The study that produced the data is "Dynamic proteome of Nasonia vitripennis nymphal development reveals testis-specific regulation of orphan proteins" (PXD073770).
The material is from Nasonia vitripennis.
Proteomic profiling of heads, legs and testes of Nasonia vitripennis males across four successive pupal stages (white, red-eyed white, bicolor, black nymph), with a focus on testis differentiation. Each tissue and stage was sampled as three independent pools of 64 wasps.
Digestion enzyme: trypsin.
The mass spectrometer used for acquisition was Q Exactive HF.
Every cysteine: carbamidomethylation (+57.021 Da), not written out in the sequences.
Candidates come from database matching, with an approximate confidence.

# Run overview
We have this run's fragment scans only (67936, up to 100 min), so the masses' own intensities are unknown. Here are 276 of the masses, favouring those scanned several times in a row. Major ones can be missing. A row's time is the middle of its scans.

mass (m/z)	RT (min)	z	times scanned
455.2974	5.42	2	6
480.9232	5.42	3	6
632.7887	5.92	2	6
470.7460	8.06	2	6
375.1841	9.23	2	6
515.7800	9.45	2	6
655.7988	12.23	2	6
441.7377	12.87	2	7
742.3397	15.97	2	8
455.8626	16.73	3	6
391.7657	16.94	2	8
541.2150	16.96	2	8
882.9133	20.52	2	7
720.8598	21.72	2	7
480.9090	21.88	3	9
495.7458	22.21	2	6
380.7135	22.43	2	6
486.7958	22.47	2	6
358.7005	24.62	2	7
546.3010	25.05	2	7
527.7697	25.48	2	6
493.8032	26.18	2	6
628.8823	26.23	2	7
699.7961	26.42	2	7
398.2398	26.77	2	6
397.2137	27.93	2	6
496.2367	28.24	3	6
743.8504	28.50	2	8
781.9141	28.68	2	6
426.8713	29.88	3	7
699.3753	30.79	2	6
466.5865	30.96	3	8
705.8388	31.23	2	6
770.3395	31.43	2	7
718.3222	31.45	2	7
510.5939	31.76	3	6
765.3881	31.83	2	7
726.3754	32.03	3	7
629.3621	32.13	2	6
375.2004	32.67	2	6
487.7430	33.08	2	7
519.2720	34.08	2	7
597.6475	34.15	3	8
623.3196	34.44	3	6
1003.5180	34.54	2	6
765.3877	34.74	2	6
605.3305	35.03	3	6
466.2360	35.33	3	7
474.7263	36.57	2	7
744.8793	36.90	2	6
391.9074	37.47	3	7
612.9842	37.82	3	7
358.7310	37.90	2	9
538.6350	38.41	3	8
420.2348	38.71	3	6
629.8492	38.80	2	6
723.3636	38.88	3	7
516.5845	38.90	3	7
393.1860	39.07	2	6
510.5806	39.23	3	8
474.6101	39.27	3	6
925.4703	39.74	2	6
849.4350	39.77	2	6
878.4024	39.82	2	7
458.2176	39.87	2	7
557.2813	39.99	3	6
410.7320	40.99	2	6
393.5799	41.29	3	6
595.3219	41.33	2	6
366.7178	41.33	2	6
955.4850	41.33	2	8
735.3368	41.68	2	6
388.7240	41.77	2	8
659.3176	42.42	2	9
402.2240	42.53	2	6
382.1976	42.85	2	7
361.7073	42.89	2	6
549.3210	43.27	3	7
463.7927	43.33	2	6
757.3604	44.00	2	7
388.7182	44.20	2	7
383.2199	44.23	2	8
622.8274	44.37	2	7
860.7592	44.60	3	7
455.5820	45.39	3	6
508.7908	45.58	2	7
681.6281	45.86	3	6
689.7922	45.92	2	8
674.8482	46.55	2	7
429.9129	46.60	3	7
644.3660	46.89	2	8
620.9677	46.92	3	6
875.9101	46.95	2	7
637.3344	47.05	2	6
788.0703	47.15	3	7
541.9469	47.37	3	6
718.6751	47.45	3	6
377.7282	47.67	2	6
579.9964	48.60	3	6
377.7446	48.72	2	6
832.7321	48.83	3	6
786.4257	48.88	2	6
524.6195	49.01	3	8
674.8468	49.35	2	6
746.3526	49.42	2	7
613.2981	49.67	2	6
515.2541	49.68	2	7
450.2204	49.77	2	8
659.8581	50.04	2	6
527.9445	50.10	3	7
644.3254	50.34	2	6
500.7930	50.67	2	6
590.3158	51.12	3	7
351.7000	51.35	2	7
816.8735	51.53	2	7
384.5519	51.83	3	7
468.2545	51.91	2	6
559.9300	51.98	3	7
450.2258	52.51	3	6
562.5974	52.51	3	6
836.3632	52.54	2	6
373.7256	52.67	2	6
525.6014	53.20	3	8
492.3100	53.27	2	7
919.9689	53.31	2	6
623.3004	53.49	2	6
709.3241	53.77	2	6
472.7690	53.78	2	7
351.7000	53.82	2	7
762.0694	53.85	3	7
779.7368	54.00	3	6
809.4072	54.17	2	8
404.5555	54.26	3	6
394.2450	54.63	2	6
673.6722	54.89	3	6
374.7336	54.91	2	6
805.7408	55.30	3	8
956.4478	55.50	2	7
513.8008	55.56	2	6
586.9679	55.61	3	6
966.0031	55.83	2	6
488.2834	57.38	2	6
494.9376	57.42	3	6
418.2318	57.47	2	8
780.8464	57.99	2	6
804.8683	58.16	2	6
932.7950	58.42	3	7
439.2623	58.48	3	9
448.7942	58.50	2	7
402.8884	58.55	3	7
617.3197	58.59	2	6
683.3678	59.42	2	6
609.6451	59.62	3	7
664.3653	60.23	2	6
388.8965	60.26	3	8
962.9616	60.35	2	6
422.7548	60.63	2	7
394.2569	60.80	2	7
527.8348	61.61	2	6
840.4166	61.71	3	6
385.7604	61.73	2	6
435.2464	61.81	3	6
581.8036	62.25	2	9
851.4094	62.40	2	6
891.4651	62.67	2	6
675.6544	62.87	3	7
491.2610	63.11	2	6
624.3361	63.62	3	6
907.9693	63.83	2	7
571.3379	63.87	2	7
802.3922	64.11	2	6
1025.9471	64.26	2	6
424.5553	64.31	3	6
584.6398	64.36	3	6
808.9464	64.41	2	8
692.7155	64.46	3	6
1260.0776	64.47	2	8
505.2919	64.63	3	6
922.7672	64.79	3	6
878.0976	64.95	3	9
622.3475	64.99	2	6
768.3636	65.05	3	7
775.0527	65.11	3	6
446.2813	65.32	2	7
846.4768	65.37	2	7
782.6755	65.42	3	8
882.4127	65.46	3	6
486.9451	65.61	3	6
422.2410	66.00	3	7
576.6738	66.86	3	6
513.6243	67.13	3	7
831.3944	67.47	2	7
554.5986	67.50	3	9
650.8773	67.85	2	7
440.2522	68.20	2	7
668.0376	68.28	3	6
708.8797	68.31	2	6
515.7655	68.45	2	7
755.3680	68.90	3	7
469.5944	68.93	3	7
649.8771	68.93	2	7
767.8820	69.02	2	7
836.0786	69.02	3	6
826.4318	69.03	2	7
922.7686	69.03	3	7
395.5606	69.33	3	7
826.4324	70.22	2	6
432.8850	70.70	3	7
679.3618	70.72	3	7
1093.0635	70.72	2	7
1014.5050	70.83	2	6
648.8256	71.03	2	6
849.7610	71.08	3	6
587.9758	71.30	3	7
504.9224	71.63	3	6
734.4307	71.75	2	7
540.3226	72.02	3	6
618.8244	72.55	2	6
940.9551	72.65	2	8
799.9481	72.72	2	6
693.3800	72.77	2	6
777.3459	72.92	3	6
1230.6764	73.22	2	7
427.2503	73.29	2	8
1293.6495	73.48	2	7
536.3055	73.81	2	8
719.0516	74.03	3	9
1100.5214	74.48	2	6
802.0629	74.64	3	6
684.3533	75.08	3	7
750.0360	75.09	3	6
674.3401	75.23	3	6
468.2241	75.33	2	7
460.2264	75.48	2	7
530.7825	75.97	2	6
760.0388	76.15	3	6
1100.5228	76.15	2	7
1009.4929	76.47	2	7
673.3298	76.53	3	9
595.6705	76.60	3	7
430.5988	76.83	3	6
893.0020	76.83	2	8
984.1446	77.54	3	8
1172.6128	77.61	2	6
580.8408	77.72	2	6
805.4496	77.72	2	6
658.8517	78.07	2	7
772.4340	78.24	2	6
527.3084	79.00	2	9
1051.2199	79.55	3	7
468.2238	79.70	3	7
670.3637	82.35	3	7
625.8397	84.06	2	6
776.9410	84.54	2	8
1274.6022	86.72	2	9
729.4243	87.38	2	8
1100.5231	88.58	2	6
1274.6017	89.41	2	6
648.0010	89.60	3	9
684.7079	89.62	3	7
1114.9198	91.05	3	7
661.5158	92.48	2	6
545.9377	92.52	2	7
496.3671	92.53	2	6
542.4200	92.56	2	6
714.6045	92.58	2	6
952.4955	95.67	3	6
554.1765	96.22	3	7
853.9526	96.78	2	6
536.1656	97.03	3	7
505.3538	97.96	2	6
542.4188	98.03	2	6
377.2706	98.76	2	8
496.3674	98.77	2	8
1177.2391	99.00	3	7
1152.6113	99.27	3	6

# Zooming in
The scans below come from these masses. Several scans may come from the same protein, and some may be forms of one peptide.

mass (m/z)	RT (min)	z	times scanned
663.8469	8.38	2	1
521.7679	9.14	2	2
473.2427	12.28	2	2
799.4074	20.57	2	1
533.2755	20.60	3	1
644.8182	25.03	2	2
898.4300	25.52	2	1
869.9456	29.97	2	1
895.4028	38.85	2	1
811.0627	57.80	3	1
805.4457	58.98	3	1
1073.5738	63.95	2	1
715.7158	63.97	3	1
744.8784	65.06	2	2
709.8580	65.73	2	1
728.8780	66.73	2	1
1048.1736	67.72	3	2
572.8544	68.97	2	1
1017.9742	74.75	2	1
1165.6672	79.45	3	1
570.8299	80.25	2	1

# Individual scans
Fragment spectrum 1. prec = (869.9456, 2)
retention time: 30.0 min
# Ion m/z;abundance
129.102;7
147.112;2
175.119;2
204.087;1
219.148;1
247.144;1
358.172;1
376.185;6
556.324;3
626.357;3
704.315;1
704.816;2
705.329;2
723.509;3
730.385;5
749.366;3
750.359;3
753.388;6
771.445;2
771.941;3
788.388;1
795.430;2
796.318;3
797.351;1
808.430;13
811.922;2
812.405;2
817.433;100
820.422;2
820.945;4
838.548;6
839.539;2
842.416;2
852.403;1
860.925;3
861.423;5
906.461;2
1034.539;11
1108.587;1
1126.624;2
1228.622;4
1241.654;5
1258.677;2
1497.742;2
Peak assignments:
y1	147.112
y7	808.430
y9	1034.539
b2	247.144
b3	376.185
y1-H2O	129.102
b3-H2O	358.172
a2	219.148
parent-H2O(2+)	860.925
parent-NH3(2+)	861.423
Putative peptide: VFEDTLPEEHRPAAK [very likely]
Protein: Endoplasmic reticulum resident protein 29 (A0A7M7IQS2)

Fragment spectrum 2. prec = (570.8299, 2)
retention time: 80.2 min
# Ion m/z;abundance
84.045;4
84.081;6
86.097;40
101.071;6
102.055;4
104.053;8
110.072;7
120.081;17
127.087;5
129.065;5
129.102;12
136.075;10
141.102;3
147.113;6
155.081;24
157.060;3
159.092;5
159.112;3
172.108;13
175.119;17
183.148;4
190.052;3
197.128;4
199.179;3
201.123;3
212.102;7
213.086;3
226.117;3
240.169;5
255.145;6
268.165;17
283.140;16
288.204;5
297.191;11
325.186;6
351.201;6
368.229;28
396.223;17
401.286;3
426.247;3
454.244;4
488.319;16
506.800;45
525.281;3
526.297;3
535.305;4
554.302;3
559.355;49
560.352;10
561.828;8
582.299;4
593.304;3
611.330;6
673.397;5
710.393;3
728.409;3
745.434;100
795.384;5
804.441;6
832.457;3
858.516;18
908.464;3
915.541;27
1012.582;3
Peak assignments:
y1	175.119
y2	288.204
y3	401.286
y4	488.319
y5	559.355
y6	745.434
y7	858.516
y8	915.541
y9	1012.582
y9(2+)	506.800
y10(2+)	535.305
b2	129.065
b3	226.117
b4	283.140
b5	396.223
b6	582.299
y6-NH3	728.409
a2	101.071
a4	255.145
a5	368.229
parent-H2O(2+)	561.828
int GP-CO	127.087
int GP	155.081
int SL	201.123
int GPG	212.102
int PGL	268.165
int GPGL	325.186
int PGLW	454.244
int PGLWA	525.281
immonium L/I	86.097
immonium W	159.092
Putative peptide: AGPGLWASLIR [near certain]
Protein: Splicing factor 3B subunit 3 (A0A7M6URF9)

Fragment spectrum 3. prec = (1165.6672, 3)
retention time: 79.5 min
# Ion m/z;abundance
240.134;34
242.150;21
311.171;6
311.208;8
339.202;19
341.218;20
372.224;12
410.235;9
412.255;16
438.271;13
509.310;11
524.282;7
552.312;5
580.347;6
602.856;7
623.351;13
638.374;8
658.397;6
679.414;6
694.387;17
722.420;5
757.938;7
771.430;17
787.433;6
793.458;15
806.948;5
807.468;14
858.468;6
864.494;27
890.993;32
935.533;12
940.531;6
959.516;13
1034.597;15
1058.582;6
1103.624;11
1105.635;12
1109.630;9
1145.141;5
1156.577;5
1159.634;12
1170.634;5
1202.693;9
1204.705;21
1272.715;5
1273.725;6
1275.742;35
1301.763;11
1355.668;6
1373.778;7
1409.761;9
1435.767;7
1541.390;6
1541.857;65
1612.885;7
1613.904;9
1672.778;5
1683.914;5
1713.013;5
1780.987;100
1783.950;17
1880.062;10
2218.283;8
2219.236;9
Peak assignments:
y3	372.224
y7	787.433
y8	858.468
y9	959.516
y10	1058.582
y11	1159.634
y12	1272.715
y13	1373.778
y15	1541.857
y15(2+)	771.430
y16	1612.885
y16(2+)	806.948
y17	1683.914
y18	1780.987
y18(2+)	890.993
y19	1880.062
y19(2+)	940.531
y23(2+)	1109.630
y24(2+)	1145.141
b2	242.150
b3	341.218
b4	412.255
b5	509.310
b7	694.387
b8	807.468
b9	935.533
b10	1034.597
b11	1105.635
b12	1204.705
b13	1275.742
b18	1713.013
int APA	240.134
int APAA	311.171
int AVAP	339.202
int PAAVV	438.271
int PGQLQ	524.282
int PGQLQV	623.351
y12+i	1273.725
Putative peptide: LQVAPGQLQVAVAPAAVVPAAPATLTVTASEAKPQK as its M+2 isotope [near certain]
Protein: Uncharacterized protein (100679691, A0A7M7GEC0)

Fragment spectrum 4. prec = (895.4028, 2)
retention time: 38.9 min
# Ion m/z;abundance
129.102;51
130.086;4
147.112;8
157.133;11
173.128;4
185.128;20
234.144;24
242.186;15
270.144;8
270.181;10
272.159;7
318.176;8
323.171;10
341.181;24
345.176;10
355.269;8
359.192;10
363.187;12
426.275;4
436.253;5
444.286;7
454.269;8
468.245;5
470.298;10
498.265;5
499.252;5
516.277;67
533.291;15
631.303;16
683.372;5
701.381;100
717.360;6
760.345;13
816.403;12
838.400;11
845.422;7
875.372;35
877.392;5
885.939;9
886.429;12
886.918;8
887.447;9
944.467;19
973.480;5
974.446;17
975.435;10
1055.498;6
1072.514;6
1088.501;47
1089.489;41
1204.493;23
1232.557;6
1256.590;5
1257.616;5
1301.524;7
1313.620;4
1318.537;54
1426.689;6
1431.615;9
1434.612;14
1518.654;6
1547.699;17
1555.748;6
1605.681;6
Peak assignments:
y1	147.112
y3	318.176
y5	516.277
y6	631.303
y7	760.345
y8	875.372
y9	974.446
y11	1204.493
y12	1318.537
y13	1431.615
y14	1518.654
y15	1605.681
b2	185.128
b3	272.159
b4	359.192
y1-H2O	129.102
y1-NH3	130.086
y5-H2O	498.265
y5-NH3	499.252
b4-H2O	341.181
b5-H2O	454.269
a2	157.133
Putative peptide: LASSINDDVDEDPTGNK [very likely]
Protein: Splicing factor 3B subunit 3 (A0A7M6URF9)
Probable co-eluting peptide: IKLDSCQGADPAGLESK [z=2] - y2 234.144, b2 242.186, b3 355.269, y3 363.187, b4 470.298, y5 533.291, y7 701.381, b6 717.360, y8 816.403, b7 845.422, y9 887.447, y10 944.467, b9 973.480, b10 1088.501, y12 1232.557, b12 1256.590, b13 1313.620, b14 1426.689, y14 1434.612, y15 1547.699, b15 1555.748

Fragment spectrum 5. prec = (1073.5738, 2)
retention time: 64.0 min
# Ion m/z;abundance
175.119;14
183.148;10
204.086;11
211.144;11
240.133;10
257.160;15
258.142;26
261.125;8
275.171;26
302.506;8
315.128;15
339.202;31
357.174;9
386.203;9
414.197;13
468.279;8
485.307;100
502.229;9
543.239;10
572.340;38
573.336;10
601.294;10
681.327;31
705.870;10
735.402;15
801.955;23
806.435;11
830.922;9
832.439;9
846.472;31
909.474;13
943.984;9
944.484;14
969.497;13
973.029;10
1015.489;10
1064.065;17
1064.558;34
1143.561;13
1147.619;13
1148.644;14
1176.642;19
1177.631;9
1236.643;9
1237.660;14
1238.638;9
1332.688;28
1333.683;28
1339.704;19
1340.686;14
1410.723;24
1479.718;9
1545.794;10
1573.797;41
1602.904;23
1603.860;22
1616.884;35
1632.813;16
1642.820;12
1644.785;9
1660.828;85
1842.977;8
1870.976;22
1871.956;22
Peak assignments:
y2	275.171
y4	485.307
y5	572.340
y6	735.402
y7	806.435
y8	969.497
y11	1236.643
y14	1602.904
y14(2+)	801.955
y17(2+)	973.029
b3	315.128
b4	414.197
b5	543.239
b8	909.474
b11	1176.642
b12	1339.704
b13	1410.723
b13(2+)	705.870
b14	1573.797
b15	1660.828
b15(2+)	830.922
b17	1870.976
y2-H2O	257.160
y2-NH3	258.142
y4-NH3	468.279
b15-H2O	1642.820
a4	386.203
a11	1148.644
a14	1545.794
a17	1842.977
parent-H2O(2+)	1064.065
parent-NH3(2+)	1064.558
int PL-CO	183.148
int PL	211.144
int PLQ	339.202
Putative peptide: AENVEPLRGPIYAYSPLQK as its M+1 isotope [near certain]
Protein: Uncharacterized protein (100679691, A0A7M7GEC0)

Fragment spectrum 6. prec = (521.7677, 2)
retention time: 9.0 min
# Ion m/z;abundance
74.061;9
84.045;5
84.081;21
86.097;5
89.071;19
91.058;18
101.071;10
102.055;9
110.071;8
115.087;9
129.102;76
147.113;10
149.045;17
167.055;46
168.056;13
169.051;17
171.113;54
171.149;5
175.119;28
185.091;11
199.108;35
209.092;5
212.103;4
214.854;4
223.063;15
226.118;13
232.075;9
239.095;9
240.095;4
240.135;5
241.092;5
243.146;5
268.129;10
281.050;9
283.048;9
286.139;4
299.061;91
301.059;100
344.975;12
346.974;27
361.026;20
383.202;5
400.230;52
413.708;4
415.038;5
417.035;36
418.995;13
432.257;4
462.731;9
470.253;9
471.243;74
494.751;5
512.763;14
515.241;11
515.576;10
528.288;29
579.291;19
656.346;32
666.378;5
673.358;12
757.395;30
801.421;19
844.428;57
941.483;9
Peak assignments:
y1	175.119
y3	400.230
y4	528.288
y5	656.346
y6	757.395
y7	844.428
y8	941.483
y8(2+)	471.243
b2	199.108
b3	286.139
b5	515.241
y3-NH3	383.202
y7-H2O(2+)	413.708
y8-NH3(2+)	462.731
b3-H2O	268.129
a1	74.061
a2	171.113
parent-H2O(2+)	512.763
immonium Q-NH3	84.045
immonium Q	101.071
Putative peptide: TPSTQQPQR [near certain]
Protein: Uncharacterized protein (100679691, A0A7M7GEC0)

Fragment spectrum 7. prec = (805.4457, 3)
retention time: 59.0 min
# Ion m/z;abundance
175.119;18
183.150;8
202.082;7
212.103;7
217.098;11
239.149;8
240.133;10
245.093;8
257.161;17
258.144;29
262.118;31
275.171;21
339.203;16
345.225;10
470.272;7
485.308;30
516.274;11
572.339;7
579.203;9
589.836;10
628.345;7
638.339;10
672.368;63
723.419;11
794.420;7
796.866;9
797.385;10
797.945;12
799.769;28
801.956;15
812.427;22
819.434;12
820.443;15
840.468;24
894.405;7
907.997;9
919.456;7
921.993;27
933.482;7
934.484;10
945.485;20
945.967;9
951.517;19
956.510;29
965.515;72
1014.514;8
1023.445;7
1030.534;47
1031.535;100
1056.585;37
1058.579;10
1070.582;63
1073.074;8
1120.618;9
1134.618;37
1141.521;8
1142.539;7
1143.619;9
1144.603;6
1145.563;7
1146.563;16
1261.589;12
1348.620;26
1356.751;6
Peak assignments:
y2	275.171
y4	485.308
y5	572.339
y14(2+)	801.956
y19(2+)	1073.074
b4	470.272
b7	812.427
b10(2+)	589.836
b13(2+)	723.419
b15(2+)	840.468
b16(2+)	921.993
b17(2+)	965.515
b19(2+)	1070.582
b20(2+)	1134.618
y2-H2O	257.161
y2-NH3	258.144
b7-H2O	794.420
b17-H2O(2+)	956.510
parent-NH3(3+)	799.769
int PLQ	339.203
Putative peptide: IRAENVEPLRGPIYAYSPLQK [near certain]
Protein: Uncharacterized protein (100679691, A0A7M7GEC0)
Probable co-eluting peptide: FNSDDPNFPTEGLR [z=2] - y1 175.119, b2 262.118, y3 345.225, b5 579.203, y6 672.368, y7 819.434, y8 933.482, y9 1030.534, y10 1145.563

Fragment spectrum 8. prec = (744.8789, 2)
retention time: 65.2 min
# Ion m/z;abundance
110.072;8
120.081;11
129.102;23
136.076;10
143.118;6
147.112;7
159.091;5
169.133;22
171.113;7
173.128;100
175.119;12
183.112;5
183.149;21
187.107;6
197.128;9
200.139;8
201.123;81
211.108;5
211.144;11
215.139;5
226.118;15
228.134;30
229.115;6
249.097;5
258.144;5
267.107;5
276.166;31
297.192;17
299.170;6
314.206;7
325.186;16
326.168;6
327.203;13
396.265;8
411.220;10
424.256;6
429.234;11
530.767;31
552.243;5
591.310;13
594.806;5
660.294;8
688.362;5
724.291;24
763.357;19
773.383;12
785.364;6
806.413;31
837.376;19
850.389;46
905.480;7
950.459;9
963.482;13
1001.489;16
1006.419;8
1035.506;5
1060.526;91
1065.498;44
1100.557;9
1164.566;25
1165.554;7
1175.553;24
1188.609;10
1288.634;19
Peak assignments:
y1	175.119
y2	276.166
y5	591.310
y7	763.357
y8	850.389
y9	963.482
y10	1060.526
y10(2+)	530.767
y11	1175.553
y12	1288.634
b2	201.123
b3	314.206
b4	429.234
b2-H2O	183.112
b4-H2O	411.220
a2	173.128
int PI-CO	183.149
int PI	211.144
int ISG	258.144
int LDP	326.168
Putative peptide: TVLDPISGDLSDTR [near certain]
Protein: Splicing factor 3B subunit 3 (A0A7M6URF9)

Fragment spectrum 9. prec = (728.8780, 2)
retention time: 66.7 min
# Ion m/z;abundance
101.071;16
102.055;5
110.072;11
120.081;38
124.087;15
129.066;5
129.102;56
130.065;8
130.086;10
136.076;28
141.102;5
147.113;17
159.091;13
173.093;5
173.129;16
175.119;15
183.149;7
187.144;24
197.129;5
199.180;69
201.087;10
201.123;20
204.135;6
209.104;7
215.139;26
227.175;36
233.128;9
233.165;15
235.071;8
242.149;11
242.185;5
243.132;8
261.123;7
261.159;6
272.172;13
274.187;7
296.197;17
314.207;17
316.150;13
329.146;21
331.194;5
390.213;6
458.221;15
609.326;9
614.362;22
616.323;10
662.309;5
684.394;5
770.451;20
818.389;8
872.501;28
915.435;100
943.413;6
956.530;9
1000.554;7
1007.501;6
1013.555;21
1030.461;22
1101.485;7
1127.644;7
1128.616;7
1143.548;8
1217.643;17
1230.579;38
Peak assignments:
y1	175.119
y2	272.172
y5	616.323
y7	818.389
y8	915.435
y8(2+)	458.221
y9	1030.461
y10	1143.548
y11	1230.579
b2	227.175
b3	314.207
b3-H2O	296.197
a2	199.180
int SLD	316.150
Putative peptide: IISLDPSDCLAPR [near certain]
Protein: Splicing factor 3B subunit 3 (A0A7M6URF9)
Probable co-eluting peptide: AEQIGWGVPTIQR [z=2] - b2 201.087, b3 329.146, y5 614.362, y7 770.451, y8 956.530, y9 1013.555

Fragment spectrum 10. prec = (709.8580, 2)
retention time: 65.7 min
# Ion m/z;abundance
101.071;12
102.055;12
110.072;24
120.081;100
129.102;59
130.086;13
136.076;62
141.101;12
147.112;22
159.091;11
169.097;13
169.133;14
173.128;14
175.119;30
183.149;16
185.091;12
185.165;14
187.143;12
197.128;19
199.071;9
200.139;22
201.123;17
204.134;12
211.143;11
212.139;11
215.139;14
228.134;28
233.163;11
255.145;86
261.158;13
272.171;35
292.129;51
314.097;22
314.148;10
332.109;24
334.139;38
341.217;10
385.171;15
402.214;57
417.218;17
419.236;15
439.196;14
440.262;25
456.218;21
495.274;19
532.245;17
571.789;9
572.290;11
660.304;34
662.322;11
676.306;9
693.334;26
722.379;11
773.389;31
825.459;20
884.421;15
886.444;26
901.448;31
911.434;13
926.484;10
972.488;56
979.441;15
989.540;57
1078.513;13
Peak assignments:
y1	175.119
y3	417.218
y4	532.245
y5	660.304
y6	773.389
y7	901.448
y8	972.488
b3	334.139
y7-NH3	884.421
immonium Q	101.071
immonium F	120.081
Putative peptide: ADFLAQLQDQNR [near certain]
Protein: RILP-like protein homolog (100116097, A0A7M7G9Q2)

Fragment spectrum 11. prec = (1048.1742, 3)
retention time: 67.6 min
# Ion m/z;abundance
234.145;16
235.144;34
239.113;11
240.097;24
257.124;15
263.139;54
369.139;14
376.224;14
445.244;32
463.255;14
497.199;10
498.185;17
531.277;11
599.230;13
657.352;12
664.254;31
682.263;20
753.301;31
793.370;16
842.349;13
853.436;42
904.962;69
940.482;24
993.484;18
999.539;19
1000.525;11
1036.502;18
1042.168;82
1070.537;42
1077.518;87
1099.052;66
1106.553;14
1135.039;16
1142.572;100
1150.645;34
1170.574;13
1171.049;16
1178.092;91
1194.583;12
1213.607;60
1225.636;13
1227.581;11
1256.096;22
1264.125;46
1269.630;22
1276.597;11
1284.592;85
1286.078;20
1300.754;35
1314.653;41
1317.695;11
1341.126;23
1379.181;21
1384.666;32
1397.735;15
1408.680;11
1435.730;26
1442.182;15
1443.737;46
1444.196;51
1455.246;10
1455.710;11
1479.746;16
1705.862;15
Peak assignments:
y9	999.539
y11	1225.636
y16(2+)	904.962
y17(2+)	940.482
y19(2+)	1070.537
y20(2+)	1099.052
y21(2+)	1142.572
y22(2+)	1178.092
y23(2+)	1213.607
y24(2+)	1264.125
y25(2+)	1314.653
y26(2+)	1379.181
b2	257.124
y8-NH3(2+)	463.255
b2-H2O	239.113
b2-NH3	240.097
b3-NH3	369.139
b4-H2O	497.199
b4-NH3	498.185
b5-NH3	599.230
b8-NH3	842.349
parent-H2O(3+)	1042.168
Putative peptide: QQEETTAASGPYAPSGWRPEGPAFNLPQR [very likely]
Protein: Uncharacterized protein (100679691, A0A7M7GEC0)

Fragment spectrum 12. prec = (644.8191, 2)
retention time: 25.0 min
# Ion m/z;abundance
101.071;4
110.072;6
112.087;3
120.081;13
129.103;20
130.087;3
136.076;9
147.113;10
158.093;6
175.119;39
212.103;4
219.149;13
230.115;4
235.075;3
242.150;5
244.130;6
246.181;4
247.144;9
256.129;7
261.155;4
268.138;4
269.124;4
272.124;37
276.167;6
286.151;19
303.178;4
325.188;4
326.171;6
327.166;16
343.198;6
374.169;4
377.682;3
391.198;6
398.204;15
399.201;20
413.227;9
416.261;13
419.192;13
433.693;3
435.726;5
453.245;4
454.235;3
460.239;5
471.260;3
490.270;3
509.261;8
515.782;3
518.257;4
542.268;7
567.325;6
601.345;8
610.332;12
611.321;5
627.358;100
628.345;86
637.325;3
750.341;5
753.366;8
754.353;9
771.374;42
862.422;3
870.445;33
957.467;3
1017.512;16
Peak assignments:
y1	175.119
y2	276.167
y3	413.227
y4	542.268
y6	771.374
y7	870.445
y7(2+)	435.726
y8	1017.512
y8(2+)	509.261
b3	272.124
b4	419.192
b5	518.257
y1-NH3	158.093
y6-H2O	753.366
y6-NH3	754.353
y6-NH3(2+)	377.682
a3	244.130
a4	391.198
a5	490.270
immonium Q	101.071
immonium H	110.072
immonium R-NH3	112.087
immonium F	120.081
Putative peptide: GDVFVQTEHTR [near certain]
Protein: Endoplasmic reticulum resident protein 29 (A0A7M7IQS2)

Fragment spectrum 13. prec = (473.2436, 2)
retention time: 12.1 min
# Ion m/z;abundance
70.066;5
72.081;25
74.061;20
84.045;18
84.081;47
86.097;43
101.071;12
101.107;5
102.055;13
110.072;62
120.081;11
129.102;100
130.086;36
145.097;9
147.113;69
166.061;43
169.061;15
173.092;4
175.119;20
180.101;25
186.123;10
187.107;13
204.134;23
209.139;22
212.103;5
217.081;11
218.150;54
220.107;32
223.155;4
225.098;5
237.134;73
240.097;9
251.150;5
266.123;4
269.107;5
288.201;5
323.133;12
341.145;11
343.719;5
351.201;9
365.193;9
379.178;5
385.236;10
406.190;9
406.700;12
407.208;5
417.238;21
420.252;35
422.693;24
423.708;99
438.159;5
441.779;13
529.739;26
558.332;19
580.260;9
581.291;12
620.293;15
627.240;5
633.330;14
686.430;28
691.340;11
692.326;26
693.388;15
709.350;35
Peak assignments:
y1	147.113
y2	204.134
y3	351.201
y5	581.291
y6	709.350
y7(2+)	423.708
b2	237.134
b3	365.193
y1-H2O	129.102
y1-NH3	130.086
y2-H2O	186.123
y2-NH3	187.107
y6-H2O	691.340
y6-NH3	692.326
a2	209.139
immonium V	72.081
immonium T	74.061
immonium E-H2O	84.045
immonium K-NH3	84.081
immonium Q	101.071
immonium K	101.107
immonium E	102.055
immonium H	110.072
immonium F	120.081
Putative peptide: VHQETFGK [near certain]
Protein: Splicing factor 3B subunit 3 (A0A7M6URF9)

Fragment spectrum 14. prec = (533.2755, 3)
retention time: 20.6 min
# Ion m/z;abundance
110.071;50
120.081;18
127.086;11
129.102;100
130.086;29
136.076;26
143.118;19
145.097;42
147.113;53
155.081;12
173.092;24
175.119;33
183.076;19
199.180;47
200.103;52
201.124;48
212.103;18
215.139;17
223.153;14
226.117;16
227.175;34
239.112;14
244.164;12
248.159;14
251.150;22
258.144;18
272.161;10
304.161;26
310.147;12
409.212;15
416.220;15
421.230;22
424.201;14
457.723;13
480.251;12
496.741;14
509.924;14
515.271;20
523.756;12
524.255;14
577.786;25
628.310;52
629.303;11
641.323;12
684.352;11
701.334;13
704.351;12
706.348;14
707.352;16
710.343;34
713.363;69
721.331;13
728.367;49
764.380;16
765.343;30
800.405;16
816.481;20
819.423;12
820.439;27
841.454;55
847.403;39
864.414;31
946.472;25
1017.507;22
Peak assignments:
y1	147.113
y2	248.159
y7	710.343
y8	847.403
y8(2+)	424.201
y9	946.472
y10	1017.507
y11(2+)	577.786
y12(2+)	628.310
y14(2+)	713.363
b2	173.092
y1-H2O	129.102
y1-NH3	130.086
y14-H2O(2+)	704.351
b2-H2O	155.081
b3-H2O	212.103
a2	145.097
int TGI	272.161
int THA	310.147
immonium H	110.071
immonium F	120.081
Putative peptide: ATGITHAVHGNFSGTK [near certain]
Protein: Splicing factor 3B subunit 3 (A0A7M6URF9)

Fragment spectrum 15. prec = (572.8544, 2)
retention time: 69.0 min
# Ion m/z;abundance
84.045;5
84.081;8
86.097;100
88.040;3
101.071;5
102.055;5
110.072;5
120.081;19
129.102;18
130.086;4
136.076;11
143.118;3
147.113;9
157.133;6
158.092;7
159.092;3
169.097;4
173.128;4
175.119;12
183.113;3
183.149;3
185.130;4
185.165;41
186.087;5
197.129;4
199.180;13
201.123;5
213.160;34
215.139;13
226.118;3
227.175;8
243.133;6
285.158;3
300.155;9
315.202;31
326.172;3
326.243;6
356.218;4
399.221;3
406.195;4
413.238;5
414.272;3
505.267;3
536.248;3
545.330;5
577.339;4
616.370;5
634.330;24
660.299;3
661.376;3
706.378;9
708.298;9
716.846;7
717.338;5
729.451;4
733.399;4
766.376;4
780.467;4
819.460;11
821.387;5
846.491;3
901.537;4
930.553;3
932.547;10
Peak assignments:
y1	147.113
y3	315.202
y4	414.272
y5	577.339
y6	706.378
y7	819.460
y8	932.547
b2	213.160
b3	326.243
y1-H2O	129.102
y1-NH3	130.086
y2-NH3	201.123
a2	185.165
int PA	169.097
int VP	197.129
int IL-CO	199.180
int LE-CO	215.139
int IL	227.175
int LE	243.133
int ILE	356.218
int LEY	406.195
int LEYV	505.267
immonium E-H2O	84.045
immonium K-NH3	84.081
immonium L/I	86.097
immonium E	102.055
immonium Y	136.076
Putative peptide: IVILEYVPAK [near certain]
Protein: Splicing factor 3B subunit 3 (A0A7M6URF9)
Probable co-eluting peptide: ADILVPGFASR [z=2] - y1 175.119, b3 300.155, b4 413.238, y6 634.330, y7 733.399

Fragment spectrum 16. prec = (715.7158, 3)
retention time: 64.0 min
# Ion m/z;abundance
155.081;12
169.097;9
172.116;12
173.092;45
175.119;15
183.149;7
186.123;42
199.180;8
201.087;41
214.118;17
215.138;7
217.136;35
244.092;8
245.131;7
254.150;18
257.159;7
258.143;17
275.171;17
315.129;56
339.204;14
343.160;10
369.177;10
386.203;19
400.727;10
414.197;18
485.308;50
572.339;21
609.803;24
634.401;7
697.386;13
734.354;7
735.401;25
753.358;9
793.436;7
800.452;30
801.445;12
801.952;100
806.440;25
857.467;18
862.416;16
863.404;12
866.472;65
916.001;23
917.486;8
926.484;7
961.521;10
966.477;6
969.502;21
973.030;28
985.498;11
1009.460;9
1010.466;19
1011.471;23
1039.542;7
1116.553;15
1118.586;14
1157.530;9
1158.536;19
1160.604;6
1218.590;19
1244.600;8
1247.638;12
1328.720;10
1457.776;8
Compared with scan 7, the neutral mass is about 269.19 Da lighter. Recurring here: that scan's y2, y4, y5 and y14(2+). Shifted by that mass: that scan's b4 to 201.087 (b2 here).
Peak assignments:
y2	275.171
y4	485.308
y5	572.339
y6	735.401
y7	806.440
y8	969.502
y14(2+)	801.952
y15(2+)	866.472
y16(2+)	916.001
y17(2+)	973.030
b2	201.087
b3	315.129
b4	414.197
y2-H2O	257.159
y2-NH3	258.143
y14-NH3(2+)	793.436
y15-H2O(2+)	857.467
a2	173.092
a4	386.203
int GP	155.081
int NV-CO	186.123
int NV	214.118
int EN	244.092
int PLQ	339.204
int ENV	343.160
int PLRGPI	634.401
Putative peptide: AENVEPLRGPIYAYSPLQK [near certain]
Protein: Uncharacterized protein (100679691, A0A7M7GEC0)

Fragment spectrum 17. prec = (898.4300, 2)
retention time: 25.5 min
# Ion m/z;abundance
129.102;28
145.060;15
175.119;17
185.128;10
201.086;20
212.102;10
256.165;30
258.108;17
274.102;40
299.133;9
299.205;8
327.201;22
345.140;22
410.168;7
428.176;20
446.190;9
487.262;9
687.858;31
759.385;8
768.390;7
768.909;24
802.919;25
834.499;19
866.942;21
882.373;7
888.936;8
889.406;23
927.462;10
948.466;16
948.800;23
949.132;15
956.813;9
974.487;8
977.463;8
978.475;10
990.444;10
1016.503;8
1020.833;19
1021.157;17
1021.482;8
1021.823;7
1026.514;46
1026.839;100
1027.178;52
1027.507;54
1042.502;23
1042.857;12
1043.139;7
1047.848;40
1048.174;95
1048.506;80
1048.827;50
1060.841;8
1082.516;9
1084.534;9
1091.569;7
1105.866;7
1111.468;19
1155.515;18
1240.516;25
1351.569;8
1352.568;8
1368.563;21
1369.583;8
Peak assignments:
y8	882.373
y10	1111.468
y11	1240.516
y12	1368.563
b2	185.128
b3	256.165
b4	327.201
y1-H2O	129.102
a4	299.205
Putative peptide: LAAAVQETQSDSEESTK as its M+2 isotope [very likely]
Protein: RILP-like protein homolog (100116097, A0A7M7G9Q2)

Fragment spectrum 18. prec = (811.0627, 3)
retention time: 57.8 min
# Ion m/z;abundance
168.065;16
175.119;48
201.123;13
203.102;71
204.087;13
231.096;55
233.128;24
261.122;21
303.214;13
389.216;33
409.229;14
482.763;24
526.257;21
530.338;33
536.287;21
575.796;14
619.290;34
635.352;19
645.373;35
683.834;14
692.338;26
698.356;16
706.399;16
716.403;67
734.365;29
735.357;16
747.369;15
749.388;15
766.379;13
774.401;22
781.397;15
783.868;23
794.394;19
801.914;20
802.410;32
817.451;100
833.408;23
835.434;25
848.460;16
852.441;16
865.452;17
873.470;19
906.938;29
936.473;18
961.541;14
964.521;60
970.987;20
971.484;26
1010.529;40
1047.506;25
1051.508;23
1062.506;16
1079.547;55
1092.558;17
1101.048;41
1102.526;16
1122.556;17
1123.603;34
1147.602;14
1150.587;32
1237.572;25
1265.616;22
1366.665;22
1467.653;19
Peak assignments:
y1	175.119
y2	303.214
y4	530.338
y5	645.373
y6	716.403
y7	817.451
y7(2+)	409.229
y8	964.521
y8(2+)	482.763
y9	1079.547
y10	1150.587
y10(2+)	575.796
y11	1265.616
y12	1366.665
y12(2+)	683.834
y14(2+)	783.868
y15(2+)	833.408
y16(2+)	906.938
y17(2+)	970.987
y19(2+)	1101.048
y19(3+)	734.365
b2	231.096
b6	766.379
b7	865.452
b8	936.473
b13	1467.653
b9-H2O	1047.506
a2	203.102
int PY-CO	233.128
int PY	261.122
int PYK	389.216
int PYKF	536.287
int PYKFV	635.352
y17(2+)+i	971.484
Putative peptide: TEPYKFVAETDADFTADNIKR [near certain]
Protein: Endoplasmic reticulum resident protein 29 (A0A7M7IQS2)

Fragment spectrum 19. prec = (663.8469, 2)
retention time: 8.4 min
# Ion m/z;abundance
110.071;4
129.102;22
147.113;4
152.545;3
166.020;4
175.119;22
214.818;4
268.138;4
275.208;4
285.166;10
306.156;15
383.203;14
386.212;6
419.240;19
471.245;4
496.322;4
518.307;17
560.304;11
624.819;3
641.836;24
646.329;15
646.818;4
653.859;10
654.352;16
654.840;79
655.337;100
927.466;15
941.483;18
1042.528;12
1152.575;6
Against scan 6, this peptide measures about 284.16 Da heavier. Recurring here: scan 6's y1, y8 and y8(2+).
Peak assignments:
y1	175.119
y8	941.483
y8(2+)	471.245
y9	1042.528
b2	285.166
b3	386.212
b8	927.466
b10	1152.575
y3-NH3	383.203
b2-NH3	268.138
parent-H2O(2+)	654.840
parent-NH3(2+)	655.337
Putative peptide: QRTPSTQQPQR [very likely]
Protein: Uncharacterized protein (100679691, A0A7M7GEC0)

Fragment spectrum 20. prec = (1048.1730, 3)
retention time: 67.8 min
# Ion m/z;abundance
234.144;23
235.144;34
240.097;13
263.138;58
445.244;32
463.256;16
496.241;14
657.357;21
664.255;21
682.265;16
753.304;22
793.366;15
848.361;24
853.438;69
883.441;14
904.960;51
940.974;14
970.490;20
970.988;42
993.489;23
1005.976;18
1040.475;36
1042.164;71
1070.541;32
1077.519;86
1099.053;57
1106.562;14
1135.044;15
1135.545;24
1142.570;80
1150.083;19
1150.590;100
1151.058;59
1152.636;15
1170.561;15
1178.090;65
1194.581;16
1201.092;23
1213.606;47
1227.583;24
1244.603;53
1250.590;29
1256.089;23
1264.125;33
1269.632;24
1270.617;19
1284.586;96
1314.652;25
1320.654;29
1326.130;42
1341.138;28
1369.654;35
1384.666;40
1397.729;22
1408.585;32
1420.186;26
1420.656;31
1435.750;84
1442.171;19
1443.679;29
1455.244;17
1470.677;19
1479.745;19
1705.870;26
The same precursor as scan 11 and at about the same time. The peaks in common include that scan's y16(2+), y19(2+), y20(2+), y21(2+), y22(2+), y23(2+), y24(2+) and y25(2+).
Peak assignments:
y16(2+)	904.960
y19(2+)	1070.541
y20(2+)	1099.053
y21(2+)	1142.570
y22(2+)	1178.090
y23(2+)	1213.606
y24(2+)	1264.125
y25(2+)	1314.652
y27(2+)	1443.679
b27(2+)	1420.656
y8-NH3(2+)	463.256
b2-NH3	240.097
parent-H2O(3+)	1042.164
Putative peptide: QQEETTAASGPYAPSGWRPEGPAFNLPQR [very likely]
Protein: Uncharacterized protein (100679691, A0A7M7GEC0)

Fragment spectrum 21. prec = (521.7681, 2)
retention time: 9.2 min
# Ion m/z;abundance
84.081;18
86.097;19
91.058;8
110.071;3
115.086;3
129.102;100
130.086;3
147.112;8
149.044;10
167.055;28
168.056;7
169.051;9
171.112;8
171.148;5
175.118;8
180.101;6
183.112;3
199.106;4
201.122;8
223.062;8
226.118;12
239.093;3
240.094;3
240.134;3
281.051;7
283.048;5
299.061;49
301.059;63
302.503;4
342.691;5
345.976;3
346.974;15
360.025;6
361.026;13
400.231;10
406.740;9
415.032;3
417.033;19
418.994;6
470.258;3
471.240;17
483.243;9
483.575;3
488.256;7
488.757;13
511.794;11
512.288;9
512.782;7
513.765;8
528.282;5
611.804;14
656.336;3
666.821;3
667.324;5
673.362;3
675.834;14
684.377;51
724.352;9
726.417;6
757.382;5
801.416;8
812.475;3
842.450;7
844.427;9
The same precursor as scan 6 and at about the same time. Recurring here: that scan's b2, y1, y3, y4, y5, y6, y7 and y8(2+).
Peak assignments:
y1	175.118
y3	400.231
y4	528.282
y5	656.336
y6	757.382
y7	844.427
y8(2+)	471.240
b2	199.106
a2	171.112
Putative peptide: TPSTQQPQR [very likely]
Protein: Uncharacterized protein (100679691, A0A7M7GEC0)

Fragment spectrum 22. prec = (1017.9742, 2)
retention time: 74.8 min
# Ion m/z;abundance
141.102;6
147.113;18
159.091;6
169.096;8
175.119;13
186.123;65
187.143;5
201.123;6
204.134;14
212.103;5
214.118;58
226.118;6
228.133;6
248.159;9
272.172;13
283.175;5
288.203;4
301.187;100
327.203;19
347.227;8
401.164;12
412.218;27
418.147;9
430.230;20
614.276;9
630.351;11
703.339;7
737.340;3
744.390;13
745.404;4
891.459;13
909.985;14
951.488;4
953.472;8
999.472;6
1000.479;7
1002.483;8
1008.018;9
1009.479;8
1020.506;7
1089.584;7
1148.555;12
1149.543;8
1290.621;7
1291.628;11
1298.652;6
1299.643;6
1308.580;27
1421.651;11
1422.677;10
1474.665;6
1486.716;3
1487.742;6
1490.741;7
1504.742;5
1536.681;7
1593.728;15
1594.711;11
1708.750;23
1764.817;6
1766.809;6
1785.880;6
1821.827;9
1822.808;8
Peak assignments:
y1	147.113
y2	204.134
y3	301.187
y4	430.230
y6	630.351
y7	744.390
y8	891.459
y10	1148.555
y11	1308.580
y12	1421.651
y13	1536.681
y14	1593.728
y15	1708.750
y16	1821.827
b2	214.118
b3	327.203
b6	614.276
y3-H2O	283.175
y4-H2O	412.218
y9-NH3	1002.483
a2	186.123
int SI	201.123
int IDGD	401.164
Putative peptide: NVIDGDLCEQFNSIEPGK [near certain]
Protein: Splicing factor 3B subunit 3 (A0A7M6URF9)

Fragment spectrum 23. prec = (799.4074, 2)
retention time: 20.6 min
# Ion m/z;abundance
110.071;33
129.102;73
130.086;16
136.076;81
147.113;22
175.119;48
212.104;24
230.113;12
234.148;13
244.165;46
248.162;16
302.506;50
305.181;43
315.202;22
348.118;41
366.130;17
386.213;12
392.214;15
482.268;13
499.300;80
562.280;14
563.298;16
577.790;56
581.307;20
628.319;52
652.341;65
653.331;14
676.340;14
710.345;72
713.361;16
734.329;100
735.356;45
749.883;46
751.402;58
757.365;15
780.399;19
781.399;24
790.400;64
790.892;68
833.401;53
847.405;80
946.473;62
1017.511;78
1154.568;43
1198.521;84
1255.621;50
The same neutral mass as scan 14, in a different charge state and at about the same time. Recurring here: scan 14's y2, y7, y8, y9, y10, y11(2+), y12(2+) and y14(2+).
Peak assignments:
y1	147.113
y2	248.162
y3	305.181
y4	392.214
y6	653.331
y7	710.345
y8	847.405
y9	946.473
y10	1017.511
y11	1154.568
y11(2+)	577.790
y12	1255.621
y12(2+)	628.319
y14(2+)	713.361
b3	230.113
b6	581.307
b7	652.341
b8	751.402
y1-H2O	129.102
y1-NH3	130.086
y13-NH3(2+)	676.340
b3-H2O	212.104
b6-H2O	563.298
parent-H2O(2+)	790.400
parent-NH3(2+)	790.892
immonium H	110.071
Putative peptide: ATGITHAVHGNFSGTK [near certain]
Protein: Splicing factor 3B subunit 3 (A0A7M6URF9)

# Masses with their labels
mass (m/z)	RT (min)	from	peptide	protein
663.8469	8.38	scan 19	QRTPSTQQPQR	Uncharacterized protein (A0A7M7GEC0)
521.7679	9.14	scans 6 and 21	TPSTQQPQR	Uncharacterized protein (A0A7M7GEC0)
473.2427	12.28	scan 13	VHQETFGK	Splicing factor 3B subunit 3 (A0A7M6URF9)
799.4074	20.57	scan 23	ATGITHAVHGNFSGTK	Splicing factor 3B subunit 3 (A0A7M6URF9)
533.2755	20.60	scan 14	ATGITHAVHGNFSGTK	Splicing factor 3B subunit 3 (A0A7M6URF9)
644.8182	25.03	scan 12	GDVFVQTEHTR	Endoplasmic reticulum resident protein 29 (A0A7M7IQS2)
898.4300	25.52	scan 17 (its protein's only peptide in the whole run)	LAAAVQETQSDSEESTK as its M+2 isotope	RILP-like protein homolog (A0A7M7G9Q2) (rests on one peptide)
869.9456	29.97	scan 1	VFEDTLPEEHRPAAK	Endoplasmic reticulum resident protein 29 (A0A7M7IQS2)
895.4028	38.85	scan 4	LASSINDDVDEDPTGNK	Splicing factor 3B subunit 3 (A0A7M6URF9)
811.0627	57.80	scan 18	TEPYKFVAETDADFTADNIKR	Endoplasmic reticulum resident protein 29 (A0A7M7IQS2)
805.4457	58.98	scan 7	IRAENVEPLRGPIYAYSPLQK	Uncharacterized protein (A0A7M7GEC0)
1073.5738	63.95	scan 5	AENVEPLRGPIYAYSPLQK as its M+1 isotope	Uncharacterized protein (A0A7M7GEC0)
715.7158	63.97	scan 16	AENVEPLRGPIYAYSPLQK	Uncharacterized protein (A0A7M7GEC0)
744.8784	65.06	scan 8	TVLDPISGDLSDTR	Splicing factor 3B subunit 3 (A0A7M6URF9)
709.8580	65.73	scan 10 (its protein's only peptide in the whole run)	ADFLAQLQDQNR	RILP-like protein homolog (A0A7M7G9Q2) (rests on one peptide)
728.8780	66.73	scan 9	IISLDPSDCLAPR	Splicing factor 3B subunit 3 (A0A7M6URF9)
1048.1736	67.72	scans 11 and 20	QQEETTAASGPYAPSGWRPEGPAFNLPQR	Uncharacterized protein (A0A7M7GEC0)
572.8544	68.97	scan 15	IVILEYVPAK	Splicing factor 3B subunit 3 (A0A7M6URF9)
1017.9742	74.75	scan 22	NVIDGDLCEQFNSIEPGK	Splicing factor 3B subunit 3 (A0A7M6URF9)
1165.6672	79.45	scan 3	LQVAPGQLQVAVAPAAVVPAAPATLTVTASEAKPQK as its M+2 isotope	Uncharacterized protein (A0A7M7GEC0)
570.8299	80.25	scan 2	AGPGLWASLIR	Splicing factor 3B subunit 3 (A0A7M6URF9)

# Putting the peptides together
- Scans 1, 12 and 18: 3 peptides of Endoplasmic reticulum resident protein 29 (A0A7M7IQS2). These scans cover residues 119-139, 182-196 and 209-219 of its 252 residues.
- Scans 2, 4, 8, 9, 13, 14, 15, 22 and 23: 8 peptides of Splicing factor 3B subunit 3 (A0A7M6URF9). These scans cover residues 11-26, 87-96, 102-109, 616-628, 676-689, 856-866, 1057-1073 and 1171-1188 of its 1216 residues.
- Scans 3, 5, 6, 7, 11, 16, 19, 20 and 21: 6 peptides of Uncharacterized protein (100679691, A0A7M7GEC0). These scans cover residues 34-62, 110-120 and 258-314 of its 370 residues.
- Scans 10 and 17: 2 peptides of RILP-like protein homolog (100116097, A0A7M7G9Q2). These scans cover residues 138-154 and 232-243 of its 396 residues.